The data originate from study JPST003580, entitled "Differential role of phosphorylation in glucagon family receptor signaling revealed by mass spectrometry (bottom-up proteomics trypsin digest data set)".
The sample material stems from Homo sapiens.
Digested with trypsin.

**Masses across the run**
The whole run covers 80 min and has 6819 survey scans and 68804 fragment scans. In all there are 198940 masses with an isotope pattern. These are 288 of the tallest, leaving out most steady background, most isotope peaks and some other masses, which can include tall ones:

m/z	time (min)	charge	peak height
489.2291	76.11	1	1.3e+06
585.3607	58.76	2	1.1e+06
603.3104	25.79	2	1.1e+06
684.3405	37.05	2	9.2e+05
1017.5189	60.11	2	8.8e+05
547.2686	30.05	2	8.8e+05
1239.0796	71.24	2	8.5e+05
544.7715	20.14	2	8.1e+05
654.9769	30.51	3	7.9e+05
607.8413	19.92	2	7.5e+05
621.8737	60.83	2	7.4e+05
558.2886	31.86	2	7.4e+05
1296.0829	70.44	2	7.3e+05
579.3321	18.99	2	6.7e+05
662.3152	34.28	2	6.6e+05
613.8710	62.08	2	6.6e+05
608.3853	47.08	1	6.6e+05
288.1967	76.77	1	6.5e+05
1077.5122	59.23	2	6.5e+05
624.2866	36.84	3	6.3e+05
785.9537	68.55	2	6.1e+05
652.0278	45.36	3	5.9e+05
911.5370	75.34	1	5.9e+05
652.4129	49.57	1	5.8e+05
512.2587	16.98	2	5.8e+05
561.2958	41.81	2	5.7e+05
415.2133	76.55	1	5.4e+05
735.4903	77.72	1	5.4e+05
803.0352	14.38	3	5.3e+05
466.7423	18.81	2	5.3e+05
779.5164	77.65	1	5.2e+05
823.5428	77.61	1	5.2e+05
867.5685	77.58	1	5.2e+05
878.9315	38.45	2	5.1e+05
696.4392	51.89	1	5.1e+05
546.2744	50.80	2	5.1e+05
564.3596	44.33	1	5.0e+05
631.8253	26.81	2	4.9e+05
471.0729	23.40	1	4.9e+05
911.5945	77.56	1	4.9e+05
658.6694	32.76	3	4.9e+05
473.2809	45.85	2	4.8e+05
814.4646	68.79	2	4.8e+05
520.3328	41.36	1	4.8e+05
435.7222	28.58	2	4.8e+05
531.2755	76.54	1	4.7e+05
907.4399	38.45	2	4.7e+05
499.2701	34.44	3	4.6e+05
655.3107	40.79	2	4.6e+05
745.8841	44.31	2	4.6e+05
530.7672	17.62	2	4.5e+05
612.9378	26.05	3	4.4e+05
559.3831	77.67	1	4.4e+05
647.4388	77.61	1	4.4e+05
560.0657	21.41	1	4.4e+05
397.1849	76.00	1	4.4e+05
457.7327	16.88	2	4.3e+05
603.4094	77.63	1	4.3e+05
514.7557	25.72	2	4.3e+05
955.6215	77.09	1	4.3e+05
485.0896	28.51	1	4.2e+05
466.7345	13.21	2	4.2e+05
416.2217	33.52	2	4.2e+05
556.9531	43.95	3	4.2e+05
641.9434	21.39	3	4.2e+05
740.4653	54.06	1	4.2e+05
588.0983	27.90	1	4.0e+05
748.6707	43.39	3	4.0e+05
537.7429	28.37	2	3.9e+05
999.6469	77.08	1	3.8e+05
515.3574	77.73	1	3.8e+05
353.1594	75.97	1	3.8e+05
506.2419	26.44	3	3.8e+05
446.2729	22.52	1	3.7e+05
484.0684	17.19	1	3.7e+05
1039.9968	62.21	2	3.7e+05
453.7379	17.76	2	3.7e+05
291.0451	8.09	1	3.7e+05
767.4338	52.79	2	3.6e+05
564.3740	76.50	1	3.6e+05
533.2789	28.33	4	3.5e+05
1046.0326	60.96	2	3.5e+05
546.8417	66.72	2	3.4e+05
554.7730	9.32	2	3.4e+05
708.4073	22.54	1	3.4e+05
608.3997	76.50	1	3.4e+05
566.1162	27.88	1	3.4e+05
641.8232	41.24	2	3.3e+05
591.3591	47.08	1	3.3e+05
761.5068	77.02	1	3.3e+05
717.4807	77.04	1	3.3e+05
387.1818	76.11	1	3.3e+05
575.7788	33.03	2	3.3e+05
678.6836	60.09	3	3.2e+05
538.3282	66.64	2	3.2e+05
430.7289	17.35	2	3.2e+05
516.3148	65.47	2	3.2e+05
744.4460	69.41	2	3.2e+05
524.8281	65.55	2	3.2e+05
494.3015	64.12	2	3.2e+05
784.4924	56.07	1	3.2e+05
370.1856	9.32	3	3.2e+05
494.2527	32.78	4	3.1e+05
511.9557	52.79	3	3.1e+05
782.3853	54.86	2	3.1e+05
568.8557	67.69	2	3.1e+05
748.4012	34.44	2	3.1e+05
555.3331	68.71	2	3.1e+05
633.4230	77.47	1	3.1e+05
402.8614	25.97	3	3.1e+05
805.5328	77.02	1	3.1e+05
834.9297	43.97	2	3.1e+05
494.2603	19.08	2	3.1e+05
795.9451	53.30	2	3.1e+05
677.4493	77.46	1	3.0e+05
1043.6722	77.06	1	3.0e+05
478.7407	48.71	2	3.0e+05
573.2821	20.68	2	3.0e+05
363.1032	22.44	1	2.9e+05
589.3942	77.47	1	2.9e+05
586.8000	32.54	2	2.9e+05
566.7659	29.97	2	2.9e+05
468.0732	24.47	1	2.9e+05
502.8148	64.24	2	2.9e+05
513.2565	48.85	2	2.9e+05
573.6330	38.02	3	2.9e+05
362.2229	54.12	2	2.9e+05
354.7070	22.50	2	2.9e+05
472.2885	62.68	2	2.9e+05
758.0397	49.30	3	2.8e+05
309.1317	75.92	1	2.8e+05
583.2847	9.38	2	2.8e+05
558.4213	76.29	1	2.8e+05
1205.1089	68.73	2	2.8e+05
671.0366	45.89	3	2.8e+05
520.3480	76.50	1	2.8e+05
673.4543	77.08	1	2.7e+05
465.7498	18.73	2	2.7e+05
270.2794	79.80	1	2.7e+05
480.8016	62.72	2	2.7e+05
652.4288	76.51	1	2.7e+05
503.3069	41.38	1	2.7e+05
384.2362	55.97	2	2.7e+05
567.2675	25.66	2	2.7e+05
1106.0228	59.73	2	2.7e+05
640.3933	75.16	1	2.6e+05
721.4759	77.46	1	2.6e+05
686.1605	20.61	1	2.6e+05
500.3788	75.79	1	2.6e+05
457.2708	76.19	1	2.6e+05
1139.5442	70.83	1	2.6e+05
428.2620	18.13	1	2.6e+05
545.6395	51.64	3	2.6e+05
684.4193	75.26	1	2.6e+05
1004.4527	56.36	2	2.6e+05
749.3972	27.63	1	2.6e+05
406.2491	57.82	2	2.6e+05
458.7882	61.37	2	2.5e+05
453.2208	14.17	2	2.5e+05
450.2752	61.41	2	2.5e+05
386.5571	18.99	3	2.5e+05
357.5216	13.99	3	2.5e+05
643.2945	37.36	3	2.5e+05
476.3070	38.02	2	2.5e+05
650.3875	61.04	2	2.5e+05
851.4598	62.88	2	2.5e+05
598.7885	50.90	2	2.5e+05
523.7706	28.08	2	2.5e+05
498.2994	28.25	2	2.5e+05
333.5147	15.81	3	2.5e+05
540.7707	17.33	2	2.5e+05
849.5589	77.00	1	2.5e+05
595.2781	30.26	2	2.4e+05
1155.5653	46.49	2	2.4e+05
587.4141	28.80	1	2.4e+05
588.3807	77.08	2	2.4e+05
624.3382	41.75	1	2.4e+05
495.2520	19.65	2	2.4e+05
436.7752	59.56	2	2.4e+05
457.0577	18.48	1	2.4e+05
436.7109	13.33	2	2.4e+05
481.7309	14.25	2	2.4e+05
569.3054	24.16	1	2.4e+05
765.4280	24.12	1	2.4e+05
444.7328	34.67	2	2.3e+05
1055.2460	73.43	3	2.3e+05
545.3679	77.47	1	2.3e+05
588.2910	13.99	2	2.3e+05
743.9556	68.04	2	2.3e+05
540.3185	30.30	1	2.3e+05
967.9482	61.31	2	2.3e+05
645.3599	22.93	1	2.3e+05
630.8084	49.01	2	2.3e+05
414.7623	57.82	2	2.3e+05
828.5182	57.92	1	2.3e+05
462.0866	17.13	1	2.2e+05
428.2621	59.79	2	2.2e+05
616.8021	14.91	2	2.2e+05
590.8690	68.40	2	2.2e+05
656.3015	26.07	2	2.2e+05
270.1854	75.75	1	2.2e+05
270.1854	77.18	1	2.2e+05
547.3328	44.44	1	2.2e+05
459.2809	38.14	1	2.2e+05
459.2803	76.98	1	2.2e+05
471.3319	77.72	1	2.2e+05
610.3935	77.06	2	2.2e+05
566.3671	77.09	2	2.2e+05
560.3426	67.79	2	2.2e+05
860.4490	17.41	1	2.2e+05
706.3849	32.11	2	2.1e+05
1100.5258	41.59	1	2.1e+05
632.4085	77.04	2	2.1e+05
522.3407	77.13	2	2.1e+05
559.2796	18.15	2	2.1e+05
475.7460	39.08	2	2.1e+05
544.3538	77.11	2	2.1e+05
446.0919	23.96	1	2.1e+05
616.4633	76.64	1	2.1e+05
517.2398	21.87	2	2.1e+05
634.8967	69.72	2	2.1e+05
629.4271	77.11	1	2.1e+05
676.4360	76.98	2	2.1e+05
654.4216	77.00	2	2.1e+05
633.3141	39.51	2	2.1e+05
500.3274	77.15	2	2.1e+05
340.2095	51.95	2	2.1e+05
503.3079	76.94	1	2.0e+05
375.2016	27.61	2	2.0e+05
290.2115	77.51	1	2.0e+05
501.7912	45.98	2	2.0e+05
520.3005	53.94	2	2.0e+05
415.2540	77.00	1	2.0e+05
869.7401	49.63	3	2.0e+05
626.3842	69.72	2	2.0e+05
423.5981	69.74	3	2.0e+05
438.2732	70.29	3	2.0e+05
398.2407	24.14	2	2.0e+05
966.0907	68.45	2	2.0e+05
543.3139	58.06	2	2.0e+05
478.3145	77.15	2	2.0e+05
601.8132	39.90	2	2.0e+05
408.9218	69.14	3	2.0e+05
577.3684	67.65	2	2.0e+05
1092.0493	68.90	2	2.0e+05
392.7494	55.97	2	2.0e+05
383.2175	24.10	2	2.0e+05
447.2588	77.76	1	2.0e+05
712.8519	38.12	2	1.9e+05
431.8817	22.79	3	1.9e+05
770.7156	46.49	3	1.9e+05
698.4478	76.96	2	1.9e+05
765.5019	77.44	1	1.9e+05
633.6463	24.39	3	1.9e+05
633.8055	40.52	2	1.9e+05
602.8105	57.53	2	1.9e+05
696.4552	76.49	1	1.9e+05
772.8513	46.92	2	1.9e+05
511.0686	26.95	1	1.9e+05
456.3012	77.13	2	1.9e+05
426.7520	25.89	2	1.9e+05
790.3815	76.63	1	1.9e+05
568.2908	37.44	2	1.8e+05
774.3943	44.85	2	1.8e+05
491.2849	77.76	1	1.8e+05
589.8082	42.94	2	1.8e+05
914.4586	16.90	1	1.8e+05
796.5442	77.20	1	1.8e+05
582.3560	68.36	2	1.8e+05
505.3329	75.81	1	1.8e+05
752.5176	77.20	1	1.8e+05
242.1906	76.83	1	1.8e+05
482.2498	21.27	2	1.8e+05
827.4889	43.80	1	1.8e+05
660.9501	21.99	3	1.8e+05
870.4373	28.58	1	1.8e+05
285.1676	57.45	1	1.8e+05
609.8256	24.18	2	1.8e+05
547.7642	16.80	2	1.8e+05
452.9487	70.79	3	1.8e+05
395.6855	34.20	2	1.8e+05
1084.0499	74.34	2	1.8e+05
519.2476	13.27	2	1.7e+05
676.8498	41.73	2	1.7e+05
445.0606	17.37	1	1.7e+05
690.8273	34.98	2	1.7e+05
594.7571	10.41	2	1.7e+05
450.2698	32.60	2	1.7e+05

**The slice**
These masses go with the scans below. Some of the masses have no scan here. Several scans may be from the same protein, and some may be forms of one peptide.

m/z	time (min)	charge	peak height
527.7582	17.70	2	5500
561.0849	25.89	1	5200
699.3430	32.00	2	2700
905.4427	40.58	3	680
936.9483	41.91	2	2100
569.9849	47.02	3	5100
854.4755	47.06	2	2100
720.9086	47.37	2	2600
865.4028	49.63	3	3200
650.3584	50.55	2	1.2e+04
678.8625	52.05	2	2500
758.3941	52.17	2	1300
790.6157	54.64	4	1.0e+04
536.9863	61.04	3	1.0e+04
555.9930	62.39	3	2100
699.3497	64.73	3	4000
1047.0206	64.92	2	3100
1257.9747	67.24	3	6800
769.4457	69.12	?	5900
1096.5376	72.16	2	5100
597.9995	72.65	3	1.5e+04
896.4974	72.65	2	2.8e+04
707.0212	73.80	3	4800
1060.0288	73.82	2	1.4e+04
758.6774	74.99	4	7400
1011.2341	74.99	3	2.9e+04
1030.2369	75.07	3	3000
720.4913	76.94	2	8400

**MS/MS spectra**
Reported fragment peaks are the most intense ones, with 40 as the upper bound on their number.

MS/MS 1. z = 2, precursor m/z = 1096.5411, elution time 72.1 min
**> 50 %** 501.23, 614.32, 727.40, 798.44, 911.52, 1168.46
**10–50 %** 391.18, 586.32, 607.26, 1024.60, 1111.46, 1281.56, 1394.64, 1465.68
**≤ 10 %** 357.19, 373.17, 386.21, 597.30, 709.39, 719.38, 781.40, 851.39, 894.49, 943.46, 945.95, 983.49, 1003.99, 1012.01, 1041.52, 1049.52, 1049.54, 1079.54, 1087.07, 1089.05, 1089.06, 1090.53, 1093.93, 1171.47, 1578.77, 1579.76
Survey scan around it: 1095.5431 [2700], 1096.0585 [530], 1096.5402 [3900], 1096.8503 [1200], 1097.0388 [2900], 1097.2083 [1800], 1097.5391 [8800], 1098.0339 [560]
Plausible peptides:
  (cam)-SLQDIIAILGM(ox)DELSEEDK: 75%
  something unlisted: 25%
From: ATP synthase F(1) complex subunit beta, mitochondrial (ATP5F1B, P06576), if the peptide is right
Peak annotations: 614.32 b5, 501.23 b4, 798.44 b7, 911.52 b8, 1168.46 y10, 727.40 b6, 1281.56 y11, 607.26 y5, 586.32 a5, 1465.68 y13, 1394.64 y12, 1111.46 y9, 1024.60 b9, 391.18 y3, 597.30 b5-17, 709.39 b6-18, 386.21 b3, 373.17 y3-18, 1579.76 y14 isotope, 781.40 b7-17, 894.49 b8-17, 1578.77 y14

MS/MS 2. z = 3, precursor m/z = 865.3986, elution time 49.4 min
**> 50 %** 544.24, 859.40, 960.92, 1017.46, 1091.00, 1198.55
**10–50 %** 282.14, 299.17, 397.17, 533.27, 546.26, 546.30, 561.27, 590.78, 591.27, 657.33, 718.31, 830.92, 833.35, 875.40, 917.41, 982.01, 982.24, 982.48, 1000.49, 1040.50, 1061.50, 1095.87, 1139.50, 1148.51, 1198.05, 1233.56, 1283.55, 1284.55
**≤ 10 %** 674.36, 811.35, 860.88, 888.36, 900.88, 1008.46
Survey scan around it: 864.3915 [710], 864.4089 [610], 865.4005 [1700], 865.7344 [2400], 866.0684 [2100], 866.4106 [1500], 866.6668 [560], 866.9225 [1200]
Plausible peptides:
  QAVDFLSNEGHIYSTVDDDH(cam)FK: 45%
  QAVDFLSNEGHIYSTVDD(cam)DHFK: 15%
  QAVDFLSNEGHIYSTVDDD(cam)HFK: 15%
  something unlisted: 25%
From: Replication protein A 32 kDa subunit (RPA2, P15927), if the peptide is right
Peak annotations under the best match: 859.40 precursor-18^3+, 960.92 y16^2+, 1198.55 b11, 544.24 b5-17, 1017.46 y17^2+, 1091.00 y18^2+, 1148.51 y19^2+, 397.17 b4-17, 1198.05 y20^2+, 299.17 b3, 833.35 y6, 917.41 y15^2+, 591.27 b11-17^2+, 718.31 y5, 561.27 b5, 1284.55 y10 isotope, 1283.55 y10, 1061.50 b10, 1139.50 y19-18^2+, 533.27 a5, 657.33 b6-17, 1233.56 y21^2+, 282.14 b3-17, 1008.46 y17-18^2+, 674.36 b6

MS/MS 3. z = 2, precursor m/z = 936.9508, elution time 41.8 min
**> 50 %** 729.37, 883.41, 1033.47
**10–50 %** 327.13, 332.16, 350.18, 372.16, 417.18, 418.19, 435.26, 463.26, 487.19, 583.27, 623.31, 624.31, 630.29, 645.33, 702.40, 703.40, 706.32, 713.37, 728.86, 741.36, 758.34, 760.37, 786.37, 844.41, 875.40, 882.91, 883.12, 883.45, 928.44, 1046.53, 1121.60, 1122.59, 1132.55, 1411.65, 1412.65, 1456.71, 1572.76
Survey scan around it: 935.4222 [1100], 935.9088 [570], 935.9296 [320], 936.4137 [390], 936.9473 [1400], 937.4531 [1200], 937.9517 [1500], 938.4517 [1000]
Plausible peptides:
  (cam)-IMDPNIVGSEHYDVAR: 35%
  something unlisted: 65%
From: ATP synthase F(1) complex subunit beta, mitochondrial (ATP5F1B, P06576), if the peptide is right
Peak annotations: 729.37 y13^2+ isotope, 1033.47 y9, 728.86 y13^2+, 417.18 b3, 1132.55 y10, 741.36 b6, 928.44 precursor-17^2+, 760.37 y6, 623.31 y5, 1456.71 y13, 786.37 y14^2+, 327.13 int. DPN

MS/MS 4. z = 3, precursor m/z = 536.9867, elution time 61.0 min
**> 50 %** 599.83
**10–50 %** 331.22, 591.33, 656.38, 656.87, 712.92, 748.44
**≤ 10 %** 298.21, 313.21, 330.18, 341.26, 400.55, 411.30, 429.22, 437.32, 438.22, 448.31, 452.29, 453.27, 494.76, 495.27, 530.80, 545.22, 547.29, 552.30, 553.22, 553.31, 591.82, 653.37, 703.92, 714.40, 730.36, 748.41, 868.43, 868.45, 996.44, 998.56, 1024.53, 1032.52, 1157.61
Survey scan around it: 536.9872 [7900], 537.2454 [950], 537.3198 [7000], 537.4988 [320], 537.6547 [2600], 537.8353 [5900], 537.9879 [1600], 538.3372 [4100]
Plausible peptides:
  IALLPLLQAETDRR: 99%
From: NADH dehydrogenase [ubiquinone] 1 alpha subcomplex subunit 13 (NDUFA13, Q9P0J0)
Peak annotations: 599.83 y10^2+, 712.92 y12^2+, 656.38 y11^2+, 748.44 y13^2+, 331.22 y2, 703.92 y12-18^2+, 438.22 y7^2+, 494.76 y8^2+, 547.29 y4, 429.22 y3-17, 298.21 b3, 411.30 b4, 452.29 int. PLLQ, 730.36 y6-17

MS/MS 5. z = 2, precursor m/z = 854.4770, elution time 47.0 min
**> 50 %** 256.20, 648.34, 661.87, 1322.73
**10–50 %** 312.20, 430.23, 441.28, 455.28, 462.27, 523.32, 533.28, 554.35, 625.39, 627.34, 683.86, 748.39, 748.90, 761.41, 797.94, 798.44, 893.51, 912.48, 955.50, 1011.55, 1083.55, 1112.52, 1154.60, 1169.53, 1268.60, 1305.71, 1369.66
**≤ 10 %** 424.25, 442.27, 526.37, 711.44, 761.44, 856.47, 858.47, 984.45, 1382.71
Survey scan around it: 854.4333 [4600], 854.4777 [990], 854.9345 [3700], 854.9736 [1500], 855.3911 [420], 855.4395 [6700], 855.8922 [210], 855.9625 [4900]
Plausible peptides:
  LVLEVAQH(cam)LGESTVR: 90%
From: ATP synthase F(1) complex subunit beta, mitochondrial (ATP5F1B, P06576)
Peak annotations: 648.34 y6, 1154.60 y10, 955.50 y8, 761.41 y7, 1083.55 y9, 462.27 y4, 627.34 y11^2+, 748.39 y13^2+, 455.28 b4, 554.35 b5, 625.39 b6, 533.28 y9-18^2+, 797.94 y14^2+, 1382.71 y12

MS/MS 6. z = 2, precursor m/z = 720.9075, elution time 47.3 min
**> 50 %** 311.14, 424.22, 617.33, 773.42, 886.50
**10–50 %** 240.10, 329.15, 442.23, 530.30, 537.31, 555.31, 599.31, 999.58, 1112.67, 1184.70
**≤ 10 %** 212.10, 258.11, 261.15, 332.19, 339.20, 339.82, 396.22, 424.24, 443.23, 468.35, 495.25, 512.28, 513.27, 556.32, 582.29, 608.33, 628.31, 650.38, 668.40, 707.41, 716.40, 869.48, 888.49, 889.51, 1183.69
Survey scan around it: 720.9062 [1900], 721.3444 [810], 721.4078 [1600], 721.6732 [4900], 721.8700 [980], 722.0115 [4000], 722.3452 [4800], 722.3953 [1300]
Plausible peptides:
  (cam)-EAALILGVSPTANK: 45%
  E(cam)AALILGVSPTANK: 15%
  something unlisted: 40%
From: Mitochondrial import inner membrane translocase subunit TIM14 (DNAJC19, Q96DA6), if the peptide is right
Peak annotations under the best match: 886.50 y9, 311.14 b3-18, 773.42 y8, 424.22 b4-18, 617.33 y6, 999.58 y10, 530.30 y5, 442.23 b4, 329.15 b3, 240.10 b2-18, 555.31 b5, 537.31 b5-18, 1112.67 y11, 599.31 y6-18, 332.19 y3, 650.38 b6-18, 716.40 y7, 258.11 b2, 513.27 y5-17, 512.28 y5-18, 261.15 y2, 1183.69 y12, 707.41 b7-18, 869.48 y9-17, 668.40 b6

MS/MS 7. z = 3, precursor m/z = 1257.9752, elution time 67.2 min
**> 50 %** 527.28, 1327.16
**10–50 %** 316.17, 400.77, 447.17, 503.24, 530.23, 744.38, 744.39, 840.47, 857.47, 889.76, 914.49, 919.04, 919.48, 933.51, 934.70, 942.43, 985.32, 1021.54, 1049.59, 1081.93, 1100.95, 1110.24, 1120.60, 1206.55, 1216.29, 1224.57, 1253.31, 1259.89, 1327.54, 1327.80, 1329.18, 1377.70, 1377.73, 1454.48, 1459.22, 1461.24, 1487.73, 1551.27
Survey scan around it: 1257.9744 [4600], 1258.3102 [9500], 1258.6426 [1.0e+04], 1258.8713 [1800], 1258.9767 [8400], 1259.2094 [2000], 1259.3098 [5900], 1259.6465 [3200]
Plausible peptides:
  GSITSVQAIYVPADDLTDPAPATTFAHLD(cam)ATTVLSR: 30%
  something unlisted: 70%
From: ATP synthase F(1) complex subunit beta, mitochondrial (ATP5F1B, P06576), if the peptide is right
Peak annotations: 1327.16 y25^2+, 527.28 b6-18, 744.39 b8, 857.47 b9, 919.48 y8

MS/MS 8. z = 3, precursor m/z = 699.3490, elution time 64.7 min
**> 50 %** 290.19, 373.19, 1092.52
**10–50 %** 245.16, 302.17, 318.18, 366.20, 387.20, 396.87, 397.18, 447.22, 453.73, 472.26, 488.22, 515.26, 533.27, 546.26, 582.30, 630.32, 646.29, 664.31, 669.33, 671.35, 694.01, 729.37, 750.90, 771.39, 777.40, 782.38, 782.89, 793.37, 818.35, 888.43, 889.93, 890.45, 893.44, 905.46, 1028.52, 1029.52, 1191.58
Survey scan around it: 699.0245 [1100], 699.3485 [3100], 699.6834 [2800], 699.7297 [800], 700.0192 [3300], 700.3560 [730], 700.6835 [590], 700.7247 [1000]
Plausible peptides:
  (cam)-FLSQPFQVAEVFTGHM(ox)GK: 70%
  something unlisted: 30%
From: ATP synthase F(1) complex subunit beta, mitochondrial (ATP5F1B, P06576), if the peptide is right
Peak annotations: 290.19 a2, 1092.52 y10, 793.37 y7, 318.18 b2, 889.93 y16^2+, 646.29 y6, 782.38 y14^2+, 387.20 b3-18, 1191.58 y11, 515.26 b4-18, 729.37 y7-64, 533.27 b4, 777.40 b6, 888.43 b7-17, 905.46 b7, 397.18 y7^2+, 488.22 y4, 447.22 int. AEVF, 630.32 b5

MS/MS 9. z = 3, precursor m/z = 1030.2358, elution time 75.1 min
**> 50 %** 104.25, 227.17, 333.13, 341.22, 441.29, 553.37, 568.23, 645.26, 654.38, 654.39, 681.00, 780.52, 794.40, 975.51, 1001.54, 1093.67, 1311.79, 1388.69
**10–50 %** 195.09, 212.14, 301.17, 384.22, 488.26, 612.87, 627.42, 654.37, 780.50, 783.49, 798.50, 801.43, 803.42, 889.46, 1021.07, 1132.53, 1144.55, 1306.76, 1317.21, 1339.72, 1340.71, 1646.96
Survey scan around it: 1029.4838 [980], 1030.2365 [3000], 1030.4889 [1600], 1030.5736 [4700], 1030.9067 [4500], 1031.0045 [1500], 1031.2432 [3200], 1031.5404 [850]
Plausible peptides:
  (cam)-IVAVIGAVVDVQFDEGLPPILNALEVQGR: 40%
  something unlisted: 60%
From: ATP synthase F(1) complex subunit beta, mitochondrial (ATP5F1B, P06576), if the peptide is right
Peak annotations: 553.37 b5, 341.22 b3, 1093.67 b11, 1306.76 y12, 780.50 b8

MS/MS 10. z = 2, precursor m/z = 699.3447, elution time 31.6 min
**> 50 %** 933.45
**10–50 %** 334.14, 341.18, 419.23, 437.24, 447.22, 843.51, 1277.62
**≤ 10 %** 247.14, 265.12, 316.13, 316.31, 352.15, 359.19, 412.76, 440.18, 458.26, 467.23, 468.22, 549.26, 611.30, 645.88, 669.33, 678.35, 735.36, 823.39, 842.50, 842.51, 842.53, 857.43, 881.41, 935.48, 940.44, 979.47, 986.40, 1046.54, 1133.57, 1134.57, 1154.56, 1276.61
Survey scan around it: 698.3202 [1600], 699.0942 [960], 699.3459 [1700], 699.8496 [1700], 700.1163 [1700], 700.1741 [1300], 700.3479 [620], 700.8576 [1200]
Plausible peptides:
  YTSIPTSVEESGK: 90%
From: Fanconi anemia group I protein (FANCI, Q9NVI1)
Peak annotations: 933.45 y9, 334.14 b3-18, 447.22 b4-18, 1134.57 y11 isotope, 352.15 b3, 265.12 b2, 1133.57 y11, 735.36 y7, 467.23 y9^2+, 549.26 y5, 1046.54 y10

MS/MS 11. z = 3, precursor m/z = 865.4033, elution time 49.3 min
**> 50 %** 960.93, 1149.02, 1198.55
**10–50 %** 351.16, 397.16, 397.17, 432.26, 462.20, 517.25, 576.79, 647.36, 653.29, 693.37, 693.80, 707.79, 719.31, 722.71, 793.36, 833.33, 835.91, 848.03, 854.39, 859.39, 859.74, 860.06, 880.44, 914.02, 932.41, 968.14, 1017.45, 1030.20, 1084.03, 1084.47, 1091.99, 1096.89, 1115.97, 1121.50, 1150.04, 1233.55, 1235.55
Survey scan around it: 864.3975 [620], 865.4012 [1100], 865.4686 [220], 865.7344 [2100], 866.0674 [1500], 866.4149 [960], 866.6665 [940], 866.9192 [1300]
Plausible peptides:
  QAVDFLSNEGHIYSTVDDDH(cam)FK: 20%
  QAVDFLSNEGHIYSTVD(cam)DDHFK: 5%
  QAVDFLSNEGHIYSTVDD(cam)DHFK: 5%
  QAVDFLSNEGHIYSTVDDD(cam)HFK: 5%
  something unlisted: 65%
From: Replication protein A 32 kDa subunit (RPA2, P15927), if the peptide is right
Peak annotations under the best match: 1198.55 b11, 960.93 y16^2+, 1017.45 y17^2+, 859.39 precursor-18^3+, 932.41 y7, 1233.55 y21^2+, 397.17 b4-17, 833.33 y6

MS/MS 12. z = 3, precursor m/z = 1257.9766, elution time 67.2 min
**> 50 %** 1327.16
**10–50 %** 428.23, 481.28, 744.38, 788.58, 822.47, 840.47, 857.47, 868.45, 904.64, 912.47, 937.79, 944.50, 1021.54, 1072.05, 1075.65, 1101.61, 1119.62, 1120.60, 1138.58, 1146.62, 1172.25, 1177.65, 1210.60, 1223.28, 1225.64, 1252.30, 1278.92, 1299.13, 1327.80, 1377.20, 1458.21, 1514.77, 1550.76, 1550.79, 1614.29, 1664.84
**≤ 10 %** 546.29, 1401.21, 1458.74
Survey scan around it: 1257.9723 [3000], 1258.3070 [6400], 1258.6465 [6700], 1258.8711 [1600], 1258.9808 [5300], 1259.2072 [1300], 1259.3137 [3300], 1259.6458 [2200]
Plausible peptides:
  GSITSVQAIYVPADDLTDPAPATTFAH(cam)LDATTVLSR: 20%
  GSITSVQAIYVPADDLTDPAPATTFAHLD(cam)ATTVLSR: 5%
  something unlisted: 75%
From: ATP synthase F(1) complex subunit beta, mitochondrial (ATP5F1B, P06576), if the peptide is right
Peak annotations under the best match: 1327.16 y25^2+, 1119.62 b11, 857.47 b9, 1252.30 precursor-17^3+, 744.38 b8, 1458.21 y27^2+, 1614.29 y30^2+, 1101.61 b11-18, 1172.25 y33^3+, 1514.77 y28^2+

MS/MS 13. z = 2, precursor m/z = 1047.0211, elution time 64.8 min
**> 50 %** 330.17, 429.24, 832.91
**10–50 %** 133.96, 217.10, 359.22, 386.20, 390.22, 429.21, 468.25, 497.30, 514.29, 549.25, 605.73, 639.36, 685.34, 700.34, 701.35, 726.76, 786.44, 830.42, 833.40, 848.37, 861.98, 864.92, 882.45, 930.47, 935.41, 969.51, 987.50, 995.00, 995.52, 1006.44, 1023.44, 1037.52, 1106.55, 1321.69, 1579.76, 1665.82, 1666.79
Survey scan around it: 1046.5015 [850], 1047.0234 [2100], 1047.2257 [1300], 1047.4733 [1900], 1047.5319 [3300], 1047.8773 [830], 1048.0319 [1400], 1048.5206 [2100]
Plausible peptides:
  SEIVPLFTSLASDEQDSVR: 90%
From: Serine/threonine-protein phosphatase 2A 65 kDa regulatory subunit A beta isoform (PPP2R1B, P30154)
Peak annotations: 330.17 b3, 429.24 b4, 832.91 y15^2+, 1006.44 y9, 848.37 y7, 882.45 y16^2+, 786.44 b7, 639.36 b6, 995.00 y18-17^2+, 935.41 y8, 930.47 y17-17^2+

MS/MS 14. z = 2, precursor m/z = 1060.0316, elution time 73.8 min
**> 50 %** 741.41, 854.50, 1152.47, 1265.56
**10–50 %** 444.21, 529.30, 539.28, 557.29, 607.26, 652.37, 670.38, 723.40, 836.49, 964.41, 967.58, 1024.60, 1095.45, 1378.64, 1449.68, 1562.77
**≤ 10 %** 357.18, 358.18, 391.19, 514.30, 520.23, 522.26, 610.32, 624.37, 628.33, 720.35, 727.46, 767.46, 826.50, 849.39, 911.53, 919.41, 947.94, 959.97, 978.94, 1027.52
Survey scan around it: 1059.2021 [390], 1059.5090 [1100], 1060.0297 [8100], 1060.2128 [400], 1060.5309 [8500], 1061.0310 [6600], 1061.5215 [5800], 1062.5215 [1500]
Plausible peptides:
  SLQDIIAILGMDELSEEDK: 99%
From: ATP synthase F(1) complex subunit beta, mitochondrial (ATP5F1B, P06576)
Peak annotations: 1152.47 y10, 1265.56 y11, 741.41 b7, 854.50 b8, 557.29 b5, 967.58 b9, 1378.64 y12, 670.38 b6, 1449.68 y13, 607.26 y5, 1562.77 y14, 444.21 b4, 723.40 b7-18, 1095.45 y9, 539.28 b5-18, 1024.60 b10, 964.41 y8, 652.37 b6-18, 529.30 a5, 836.49 b8-18, 520.23 y4, 849.39 y7, 826.50 a8, 959.97 y17^2+, 720.35 y6, 391.19 y3

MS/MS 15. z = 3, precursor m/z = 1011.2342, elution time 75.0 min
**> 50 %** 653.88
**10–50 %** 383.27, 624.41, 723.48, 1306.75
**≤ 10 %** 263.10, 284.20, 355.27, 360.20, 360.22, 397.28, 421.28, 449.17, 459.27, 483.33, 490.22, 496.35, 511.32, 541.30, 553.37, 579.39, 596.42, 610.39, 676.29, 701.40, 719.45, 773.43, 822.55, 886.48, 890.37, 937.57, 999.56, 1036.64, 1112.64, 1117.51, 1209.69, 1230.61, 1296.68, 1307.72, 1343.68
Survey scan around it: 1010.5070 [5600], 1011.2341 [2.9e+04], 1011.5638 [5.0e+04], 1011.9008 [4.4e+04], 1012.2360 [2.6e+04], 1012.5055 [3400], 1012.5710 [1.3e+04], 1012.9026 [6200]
Plausible peptides:
  IVAVIGAVVDVQFDEGLPPILNALEVQGR: 99%
From: ATP synthase F(1) complex subunit beta, mitochondrial (ATP5F1B, P06576)
Peak annotations: 653.88 y12^2+, 1306.75 y12, 723.48 b8, 624.41 b7, 383.27 b4, 459.27 y4, 1209.69 y11, 449.17 int. FDEG, 284.20 b3, 822.55 b9, 1036.64 b11, 496.35 b5, 553.37 b6, 999.56 y9, 886.48 y8, 937.57 b10, 360.20 y3, 596.42 a7, 421.28 int. LPPI, 1112.64 y10, 263.10 int. FD, 701.40 y6

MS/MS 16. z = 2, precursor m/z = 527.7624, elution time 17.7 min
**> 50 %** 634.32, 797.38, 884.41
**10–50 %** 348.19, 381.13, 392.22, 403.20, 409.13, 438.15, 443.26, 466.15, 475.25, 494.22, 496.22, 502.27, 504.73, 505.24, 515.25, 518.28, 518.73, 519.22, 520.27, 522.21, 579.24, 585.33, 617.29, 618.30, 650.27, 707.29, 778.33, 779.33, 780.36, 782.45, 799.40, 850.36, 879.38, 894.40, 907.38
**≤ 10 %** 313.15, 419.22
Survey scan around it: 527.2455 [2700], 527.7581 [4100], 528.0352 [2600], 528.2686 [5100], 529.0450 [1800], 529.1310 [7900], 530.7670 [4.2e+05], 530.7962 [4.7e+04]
Plausible peptides:
  (cam)-LSYNTASNK: 85%
  something unlisted: 15%
From: Large ribosomal subunit protein eL34 (RPL34, P49207)
Peak annotations: 884.41 y8, 634.32 y6, 797.38 y7, 520.27 y5, 348.19 y3, 502.27 y5-18, 618.30 b5-18, 617.29 y6-17, 403.20 b3-18, 419.22 y4

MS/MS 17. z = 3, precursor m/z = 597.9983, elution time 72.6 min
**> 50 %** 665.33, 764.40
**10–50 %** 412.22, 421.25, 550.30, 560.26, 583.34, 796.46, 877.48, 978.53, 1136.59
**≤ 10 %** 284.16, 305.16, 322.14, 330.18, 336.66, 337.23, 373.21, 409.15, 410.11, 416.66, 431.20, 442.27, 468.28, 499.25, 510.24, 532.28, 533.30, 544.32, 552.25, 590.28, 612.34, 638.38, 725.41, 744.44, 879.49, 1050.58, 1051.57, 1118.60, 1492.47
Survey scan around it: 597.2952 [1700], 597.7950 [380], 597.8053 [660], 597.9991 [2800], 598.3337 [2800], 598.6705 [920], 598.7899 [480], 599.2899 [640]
Plausible peptides:
  TISQLLSATLVDEVFR: 90%
From: Replication protein A 32 kDa subunit (RPA2, P15927)
Peak annotations: 665.33 y5, 764.40 y6, 550.30 y4, 877.48 y7, 421.25 y3, 1136.59 y10, 412.22 b4-18, 796.46 b8-18, 978.53 y8, 284.16 b3-18, 725.41 b7-18, 305.16 y2-17, 373.21 int. LSAT

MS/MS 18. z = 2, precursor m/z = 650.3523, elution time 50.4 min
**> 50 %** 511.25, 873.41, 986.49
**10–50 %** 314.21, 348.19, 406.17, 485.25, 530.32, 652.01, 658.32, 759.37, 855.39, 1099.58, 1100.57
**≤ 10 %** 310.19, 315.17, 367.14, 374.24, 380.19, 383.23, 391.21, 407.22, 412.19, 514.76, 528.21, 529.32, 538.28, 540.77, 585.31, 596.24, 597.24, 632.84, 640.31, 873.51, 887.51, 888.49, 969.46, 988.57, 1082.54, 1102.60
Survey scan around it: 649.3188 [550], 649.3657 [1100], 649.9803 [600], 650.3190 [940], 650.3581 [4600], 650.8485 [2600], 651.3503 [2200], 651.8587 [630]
Plausible peptides:
  SLIINTFYSNK: 99%
From: Heat shock protein HSP 90-beta (HSP90AB1, P08238) (or a close relative)
Peak annotations: 986.49 y8, 511.25 y4, 873.41 y7, 1099.58 y9, 759.37 y6, 314.21 b3, 658.32 y5, 348.19 y3, 855.39 y7-18, 640.31 y5-18, 412.19 int. TFY, 1082.54 y9-17, 380.19 y6^2+

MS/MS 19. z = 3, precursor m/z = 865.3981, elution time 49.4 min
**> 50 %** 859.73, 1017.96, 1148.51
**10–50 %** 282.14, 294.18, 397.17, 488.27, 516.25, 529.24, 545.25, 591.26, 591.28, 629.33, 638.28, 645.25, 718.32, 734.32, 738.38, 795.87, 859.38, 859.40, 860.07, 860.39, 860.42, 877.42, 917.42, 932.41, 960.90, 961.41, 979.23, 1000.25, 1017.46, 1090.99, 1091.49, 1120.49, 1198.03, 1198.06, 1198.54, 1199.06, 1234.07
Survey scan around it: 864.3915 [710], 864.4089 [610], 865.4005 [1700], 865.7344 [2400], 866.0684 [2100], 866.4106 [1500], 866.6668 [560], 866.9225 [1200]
Plausible peptides:
  QAVDFLSNEGHIYSTVDDDH(cam)FK: 75%
  QAVDFLSNEGHIYSTVDD(cam)DHFK: 10%
  QAVDFLSNEGHIYSTVDDD(cam)HFK: 5%
From: Replication protein A 32 kDa subunit (RPA2, P15927)
Peak annotations under the best match: 859.73 precursor-17^3+, 1017.96 y17^2+ isotope, 1148.51 y19^2+, 860.39 y14^2+, 397.17 b4-17, 1198.54 b11, 1017.46 y17^2+, 859.40 precursor-18^3+, 1091.49 y18^2+ isotope, 591.26 b11-17^2+, 917.42 y15^2+, 795.87 y13^2+, 960.90 y16^2+, 1120.49 y9, 488.27 y3, 282.14 b3-17, 932.41 y7, 1198.03 y20^2+, 1090.99 y18^2+, 718.32 y5, 294.18 y2

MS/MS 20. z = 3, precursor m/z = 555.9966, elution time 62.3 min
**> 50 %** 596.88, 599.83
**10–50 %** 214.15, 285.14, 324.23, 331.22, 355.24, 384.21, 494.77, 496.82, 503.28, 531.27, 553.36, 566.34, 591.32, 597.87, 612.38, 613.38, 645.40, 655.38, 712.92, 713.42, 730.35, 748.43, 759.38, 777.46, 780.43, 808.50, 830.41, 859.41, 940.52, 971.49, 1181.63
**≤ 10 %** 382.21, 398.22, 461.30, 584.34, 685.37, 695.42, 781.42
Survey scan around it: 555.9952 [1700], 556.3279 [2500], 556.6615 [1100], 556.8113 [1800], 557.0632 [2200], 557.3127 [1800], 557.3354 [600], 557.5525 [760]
Plausible peptides:
  (cam)-IALLPLLQAETDRR: 40%
  something unlisted: 60%
From: NADH dehydrogenase [ubiquinone] 1 alpha subcomplex subunit 13 (NDUFA13, Q9P0J0), if the peptide is right
Peak annotations: 599.83 y10^2+, 713.42 y12^2+ isotope, 712.92 y12^2+, 748.43 y13^2+, 591.32 y10-17^2+, 355.24 b3, 1181.63 y10-17, 331.22 y2, 971.49 y8-17, 324.23 int. LLP, 494.77 y8^2+, 730.35 y6-17, 214.15 a2

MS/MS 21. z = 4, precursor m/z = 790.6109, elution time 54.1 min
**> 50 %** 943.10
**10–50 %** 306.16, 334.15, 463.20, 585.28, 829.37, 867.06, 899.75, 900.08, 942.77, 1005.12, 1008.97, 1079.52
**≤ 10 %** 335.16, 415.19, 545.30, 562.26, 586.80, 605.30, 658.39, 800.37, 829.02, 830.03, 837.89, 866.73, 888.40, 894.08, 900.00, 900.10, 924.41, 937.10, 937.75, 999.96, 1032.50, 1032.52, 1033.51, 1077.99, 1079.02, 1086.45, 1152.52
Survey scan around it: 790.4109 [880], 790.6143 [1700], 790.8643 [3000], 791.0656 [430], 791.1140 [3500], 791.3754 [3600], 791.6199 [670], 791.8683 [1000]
Plausible peptides:
  FWEVISDEHGID(cam)PTGSYHGDSDLQLER: 20%
  FWEVISDEH(cam)GIDPTGSYHGDSDLQLER: 10%
  something unlisted: 70%
From: Tubulin beta-2B chain (TUBB2B, Q9BVA1) (or a close relative), if the peptide is right
Peak annotations under the best match: 943.10 y25^3+ isotope, 334.15 b2, 900.08 y24^3+ isotope, 463.20 b3, 942.77 y25^3+, 306.16 a2, 899.75 y24^3+, 585.28 y10^2+, 1008.97 y18^2+, 829.37 y15-17^2+, 1152.52 y10-17, 837.89 y15^2+, 866.73 y23^3+, 658.39 y5, 999.96 y18-18^2+, 1032.50 y9, 829.02 y22^3+, 415.19 int. WEV, 562.26 b4, 545.30 y4

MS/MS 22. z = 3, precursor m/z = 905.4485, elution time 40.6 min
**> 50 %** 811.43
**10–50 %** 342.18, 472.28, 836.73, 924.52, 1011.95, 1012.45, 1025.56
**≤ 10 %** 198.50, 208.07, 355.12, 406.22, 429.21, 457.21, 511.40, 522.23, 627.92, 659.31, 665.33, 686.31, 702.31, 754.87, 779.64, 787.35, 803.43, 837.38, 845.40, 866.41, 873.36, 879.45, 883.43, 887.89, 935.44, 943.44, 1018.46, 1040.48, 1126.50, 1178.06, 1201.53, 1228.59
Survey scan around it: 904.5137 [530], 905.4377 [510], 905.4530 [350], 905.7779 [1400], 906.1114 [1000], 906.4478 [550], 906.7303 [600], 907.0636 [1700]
Plausible peptides:
  (cam)-GQVSQETLSEEASSQATLPNQPVEK: 40%
  something unlisted: 60%
From: Fanconi anemia group I protein (FANCI, Q9NVI1), if the peptide is right
Peak annotations: 811.43 y7, 472.28 y4, 1025.56 y9, 924.52 y8, 342.18 b3, 1178.06 y22-18^2+, 665.33 int. PNQPVE, 787.35 b7, 429.21 b4, 686.31 b6, 406.22 y7^2+

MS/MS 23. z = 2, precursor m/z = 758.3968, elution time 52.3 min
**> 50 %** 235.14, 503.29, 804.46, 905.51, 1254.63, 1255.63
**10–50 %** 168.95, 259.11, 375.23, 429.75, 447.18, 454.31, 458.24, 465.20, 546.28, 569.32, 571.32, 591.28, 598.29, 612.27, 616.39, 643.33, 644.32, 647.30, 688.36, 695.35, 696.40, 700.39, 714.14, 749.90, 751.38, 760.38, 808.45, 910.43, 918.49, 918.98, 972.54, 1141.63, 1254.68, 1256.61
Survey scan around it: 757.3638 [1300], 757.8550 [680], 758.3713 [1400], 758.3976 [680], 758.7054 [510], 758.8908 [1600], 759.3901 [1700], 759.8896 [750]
Plausible peptides:
  (cam)-AWTQVLLGQAEDK: 35%
  something unlisted: 65%
From: Cytoplasmic dynein 1 heavy chain 1 (DYNC1H1, Q14204), if the peptide is right
Peak annotations: 1255.63 b11 isotope, 1254.63 b11, 760.38 y7, 972.54 y9, 647.30 y6

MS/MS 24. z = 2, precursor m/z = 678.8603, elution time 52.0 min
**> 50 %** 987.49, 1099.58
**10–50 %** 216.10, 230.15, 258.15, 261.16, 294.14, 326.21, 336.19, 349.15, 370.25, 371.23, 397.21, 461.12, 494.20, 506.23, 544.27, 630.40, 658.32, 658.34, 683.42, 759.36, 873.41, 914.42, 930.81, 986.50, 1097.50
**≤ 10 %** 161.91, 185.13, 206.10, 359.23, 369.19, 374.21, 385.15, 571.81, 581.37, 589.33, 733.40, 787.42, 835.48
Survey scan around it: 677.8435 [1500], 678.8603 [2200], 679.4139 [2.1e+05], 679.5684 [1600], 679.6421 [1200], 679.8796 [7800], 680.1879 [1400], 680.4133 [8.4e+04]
Compared with scan 18, the neutral mass is about 57.02 Da heavier. Shared peaks include that scan's y5, y6, y7, y8 and y9. Shifted by that mass: that scan's b3 to 371.23.
Plausible peptides:
  (cam)-SLIINTFYSNK: 70%
  something unlisted: 30%
From: Heat shock protein HSP 90-beta (HSP90AB1, P08238) (or a close relative), if the peptide is right
Peak annotations: 1099.58 y9, 873.41 y7, 986.50 y8, 371.23 b3, 258.15 b2, 230.15 a2, 759.36 y6, 216.10 int. NT, 261.16 y2, 658.32 y5

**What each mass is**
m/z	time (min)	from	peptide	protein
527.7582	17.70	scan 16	(cam)-LSYNTASNK	RPL34
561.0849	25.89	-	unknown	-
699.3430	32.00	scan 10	YTSIPTSVEESGK	FANCI
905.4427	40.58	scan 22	(cam)-GQVSQETLSEEASSQATLPNQPVEK (only a guess)	FANCI, if the peptide is right
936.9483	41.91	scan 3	(cam)-IMDPNIVGSEHYDVAR (only a guess)	ATP5F1B, if the peptide is right
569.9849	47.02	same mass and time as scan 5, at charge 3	LVLEVAQH(cam)LGESTVR	ATP5F1B
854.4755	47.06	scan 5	LVLEVAQH(cam)LGESTVR	ATP5F1B
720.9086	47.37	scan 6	(cam)-EAALILGVSPTANK (only a guess)	DNAJC19, if the peptide is right
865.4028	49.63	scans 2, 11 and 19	QAVDFLSNEGHIYSTVDDDH(cam)FK (site uncertain)	RPA2
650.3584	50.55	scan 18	SLIINTFYSNK	HSP90AB1 (or a close relative)
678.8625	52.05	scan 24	(cam)-SLIINTFYSNK (uncertain)	HSP90AB1 (or a close relative), if the peptide is right
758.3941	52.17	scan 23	(cam)-AWTQVLLGQAEDK (only a guess)	DYNC1H1, if the peptide is right
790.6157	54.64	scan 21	FWEVISDEHGID(cam)PTGSYHGDSDLQLER (only a guess)	TUBB2B (or a close relative), if the peptide is right
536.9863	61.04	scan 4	IALLPLLQAETDRR	NDUFA13
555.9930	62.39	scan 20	(cam)-IALLPLLQAETDRR (only a guess)	NDUFA13, if the peptide is right
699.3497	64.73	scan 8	(cam)-FLSQPFQVAEVFTGHM(ox)GK (uncertain)	ATP5F1B, if the peptide is right
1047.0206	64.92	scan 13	SEIVPLFTSLASDEQDSVR	PPP2R1B
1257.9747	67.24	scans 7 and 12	GSITSVQAIYVPADDLTDPAPATTFAHLD(cam)ATTVLSR (only a guess)	ATP5F1B, if the peptide is right
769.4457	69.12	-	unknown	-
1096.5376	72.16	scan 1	(cam)-SLQDIIAILGM(ox)DELSEEDK (uncertain)	ATP5F1B, if the peptide is right
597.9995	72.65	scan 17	TISQLLSATLVDEVFR	RPA2
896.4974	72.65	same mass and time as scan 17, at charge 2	TISQLLSATLVDEVFR	RPA2
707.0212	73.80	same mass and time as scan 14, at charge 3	SLQDIIAILGMDELSEEDK	ATP5F1B
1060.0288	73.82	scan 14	SLQDIIAILGMDELSEEDK	ATP5F1B
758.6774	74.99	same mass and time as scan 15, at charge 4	IVAVIGAVVDVQFDEGLPPILNALEVQGR	ATP5F1B
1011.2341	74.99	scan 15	IVAVIGAVVDVQFDEGLPPILNALEVQGR	ATP5F1B
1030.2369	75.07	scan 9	(cam)-IVAVIGAVVDVQFDEGLPPILNALEVQGR (only a guess)	ATP5F1B, if the peptide is right
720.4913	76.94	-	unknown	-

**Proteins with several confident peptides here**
- Scans 5, 14 and 15: 3 peptides of ATP synthase F(1) complex subunit beta, mitochondrial (ATP5F1B, P06576). These scans cover residues 63-91, 95-109 and 433-451 of its 529 residues. Scans 1, 3, 7, 8, 9 and 12 may belong here too.
- Scans 17 and 19: 2 peptides of Replication protein A 32 kDa subunit (RPA2, P15927). These scans cover residues 50-65 and 244-265 of its 270 residues. Scans 2 and 11 may belong here too.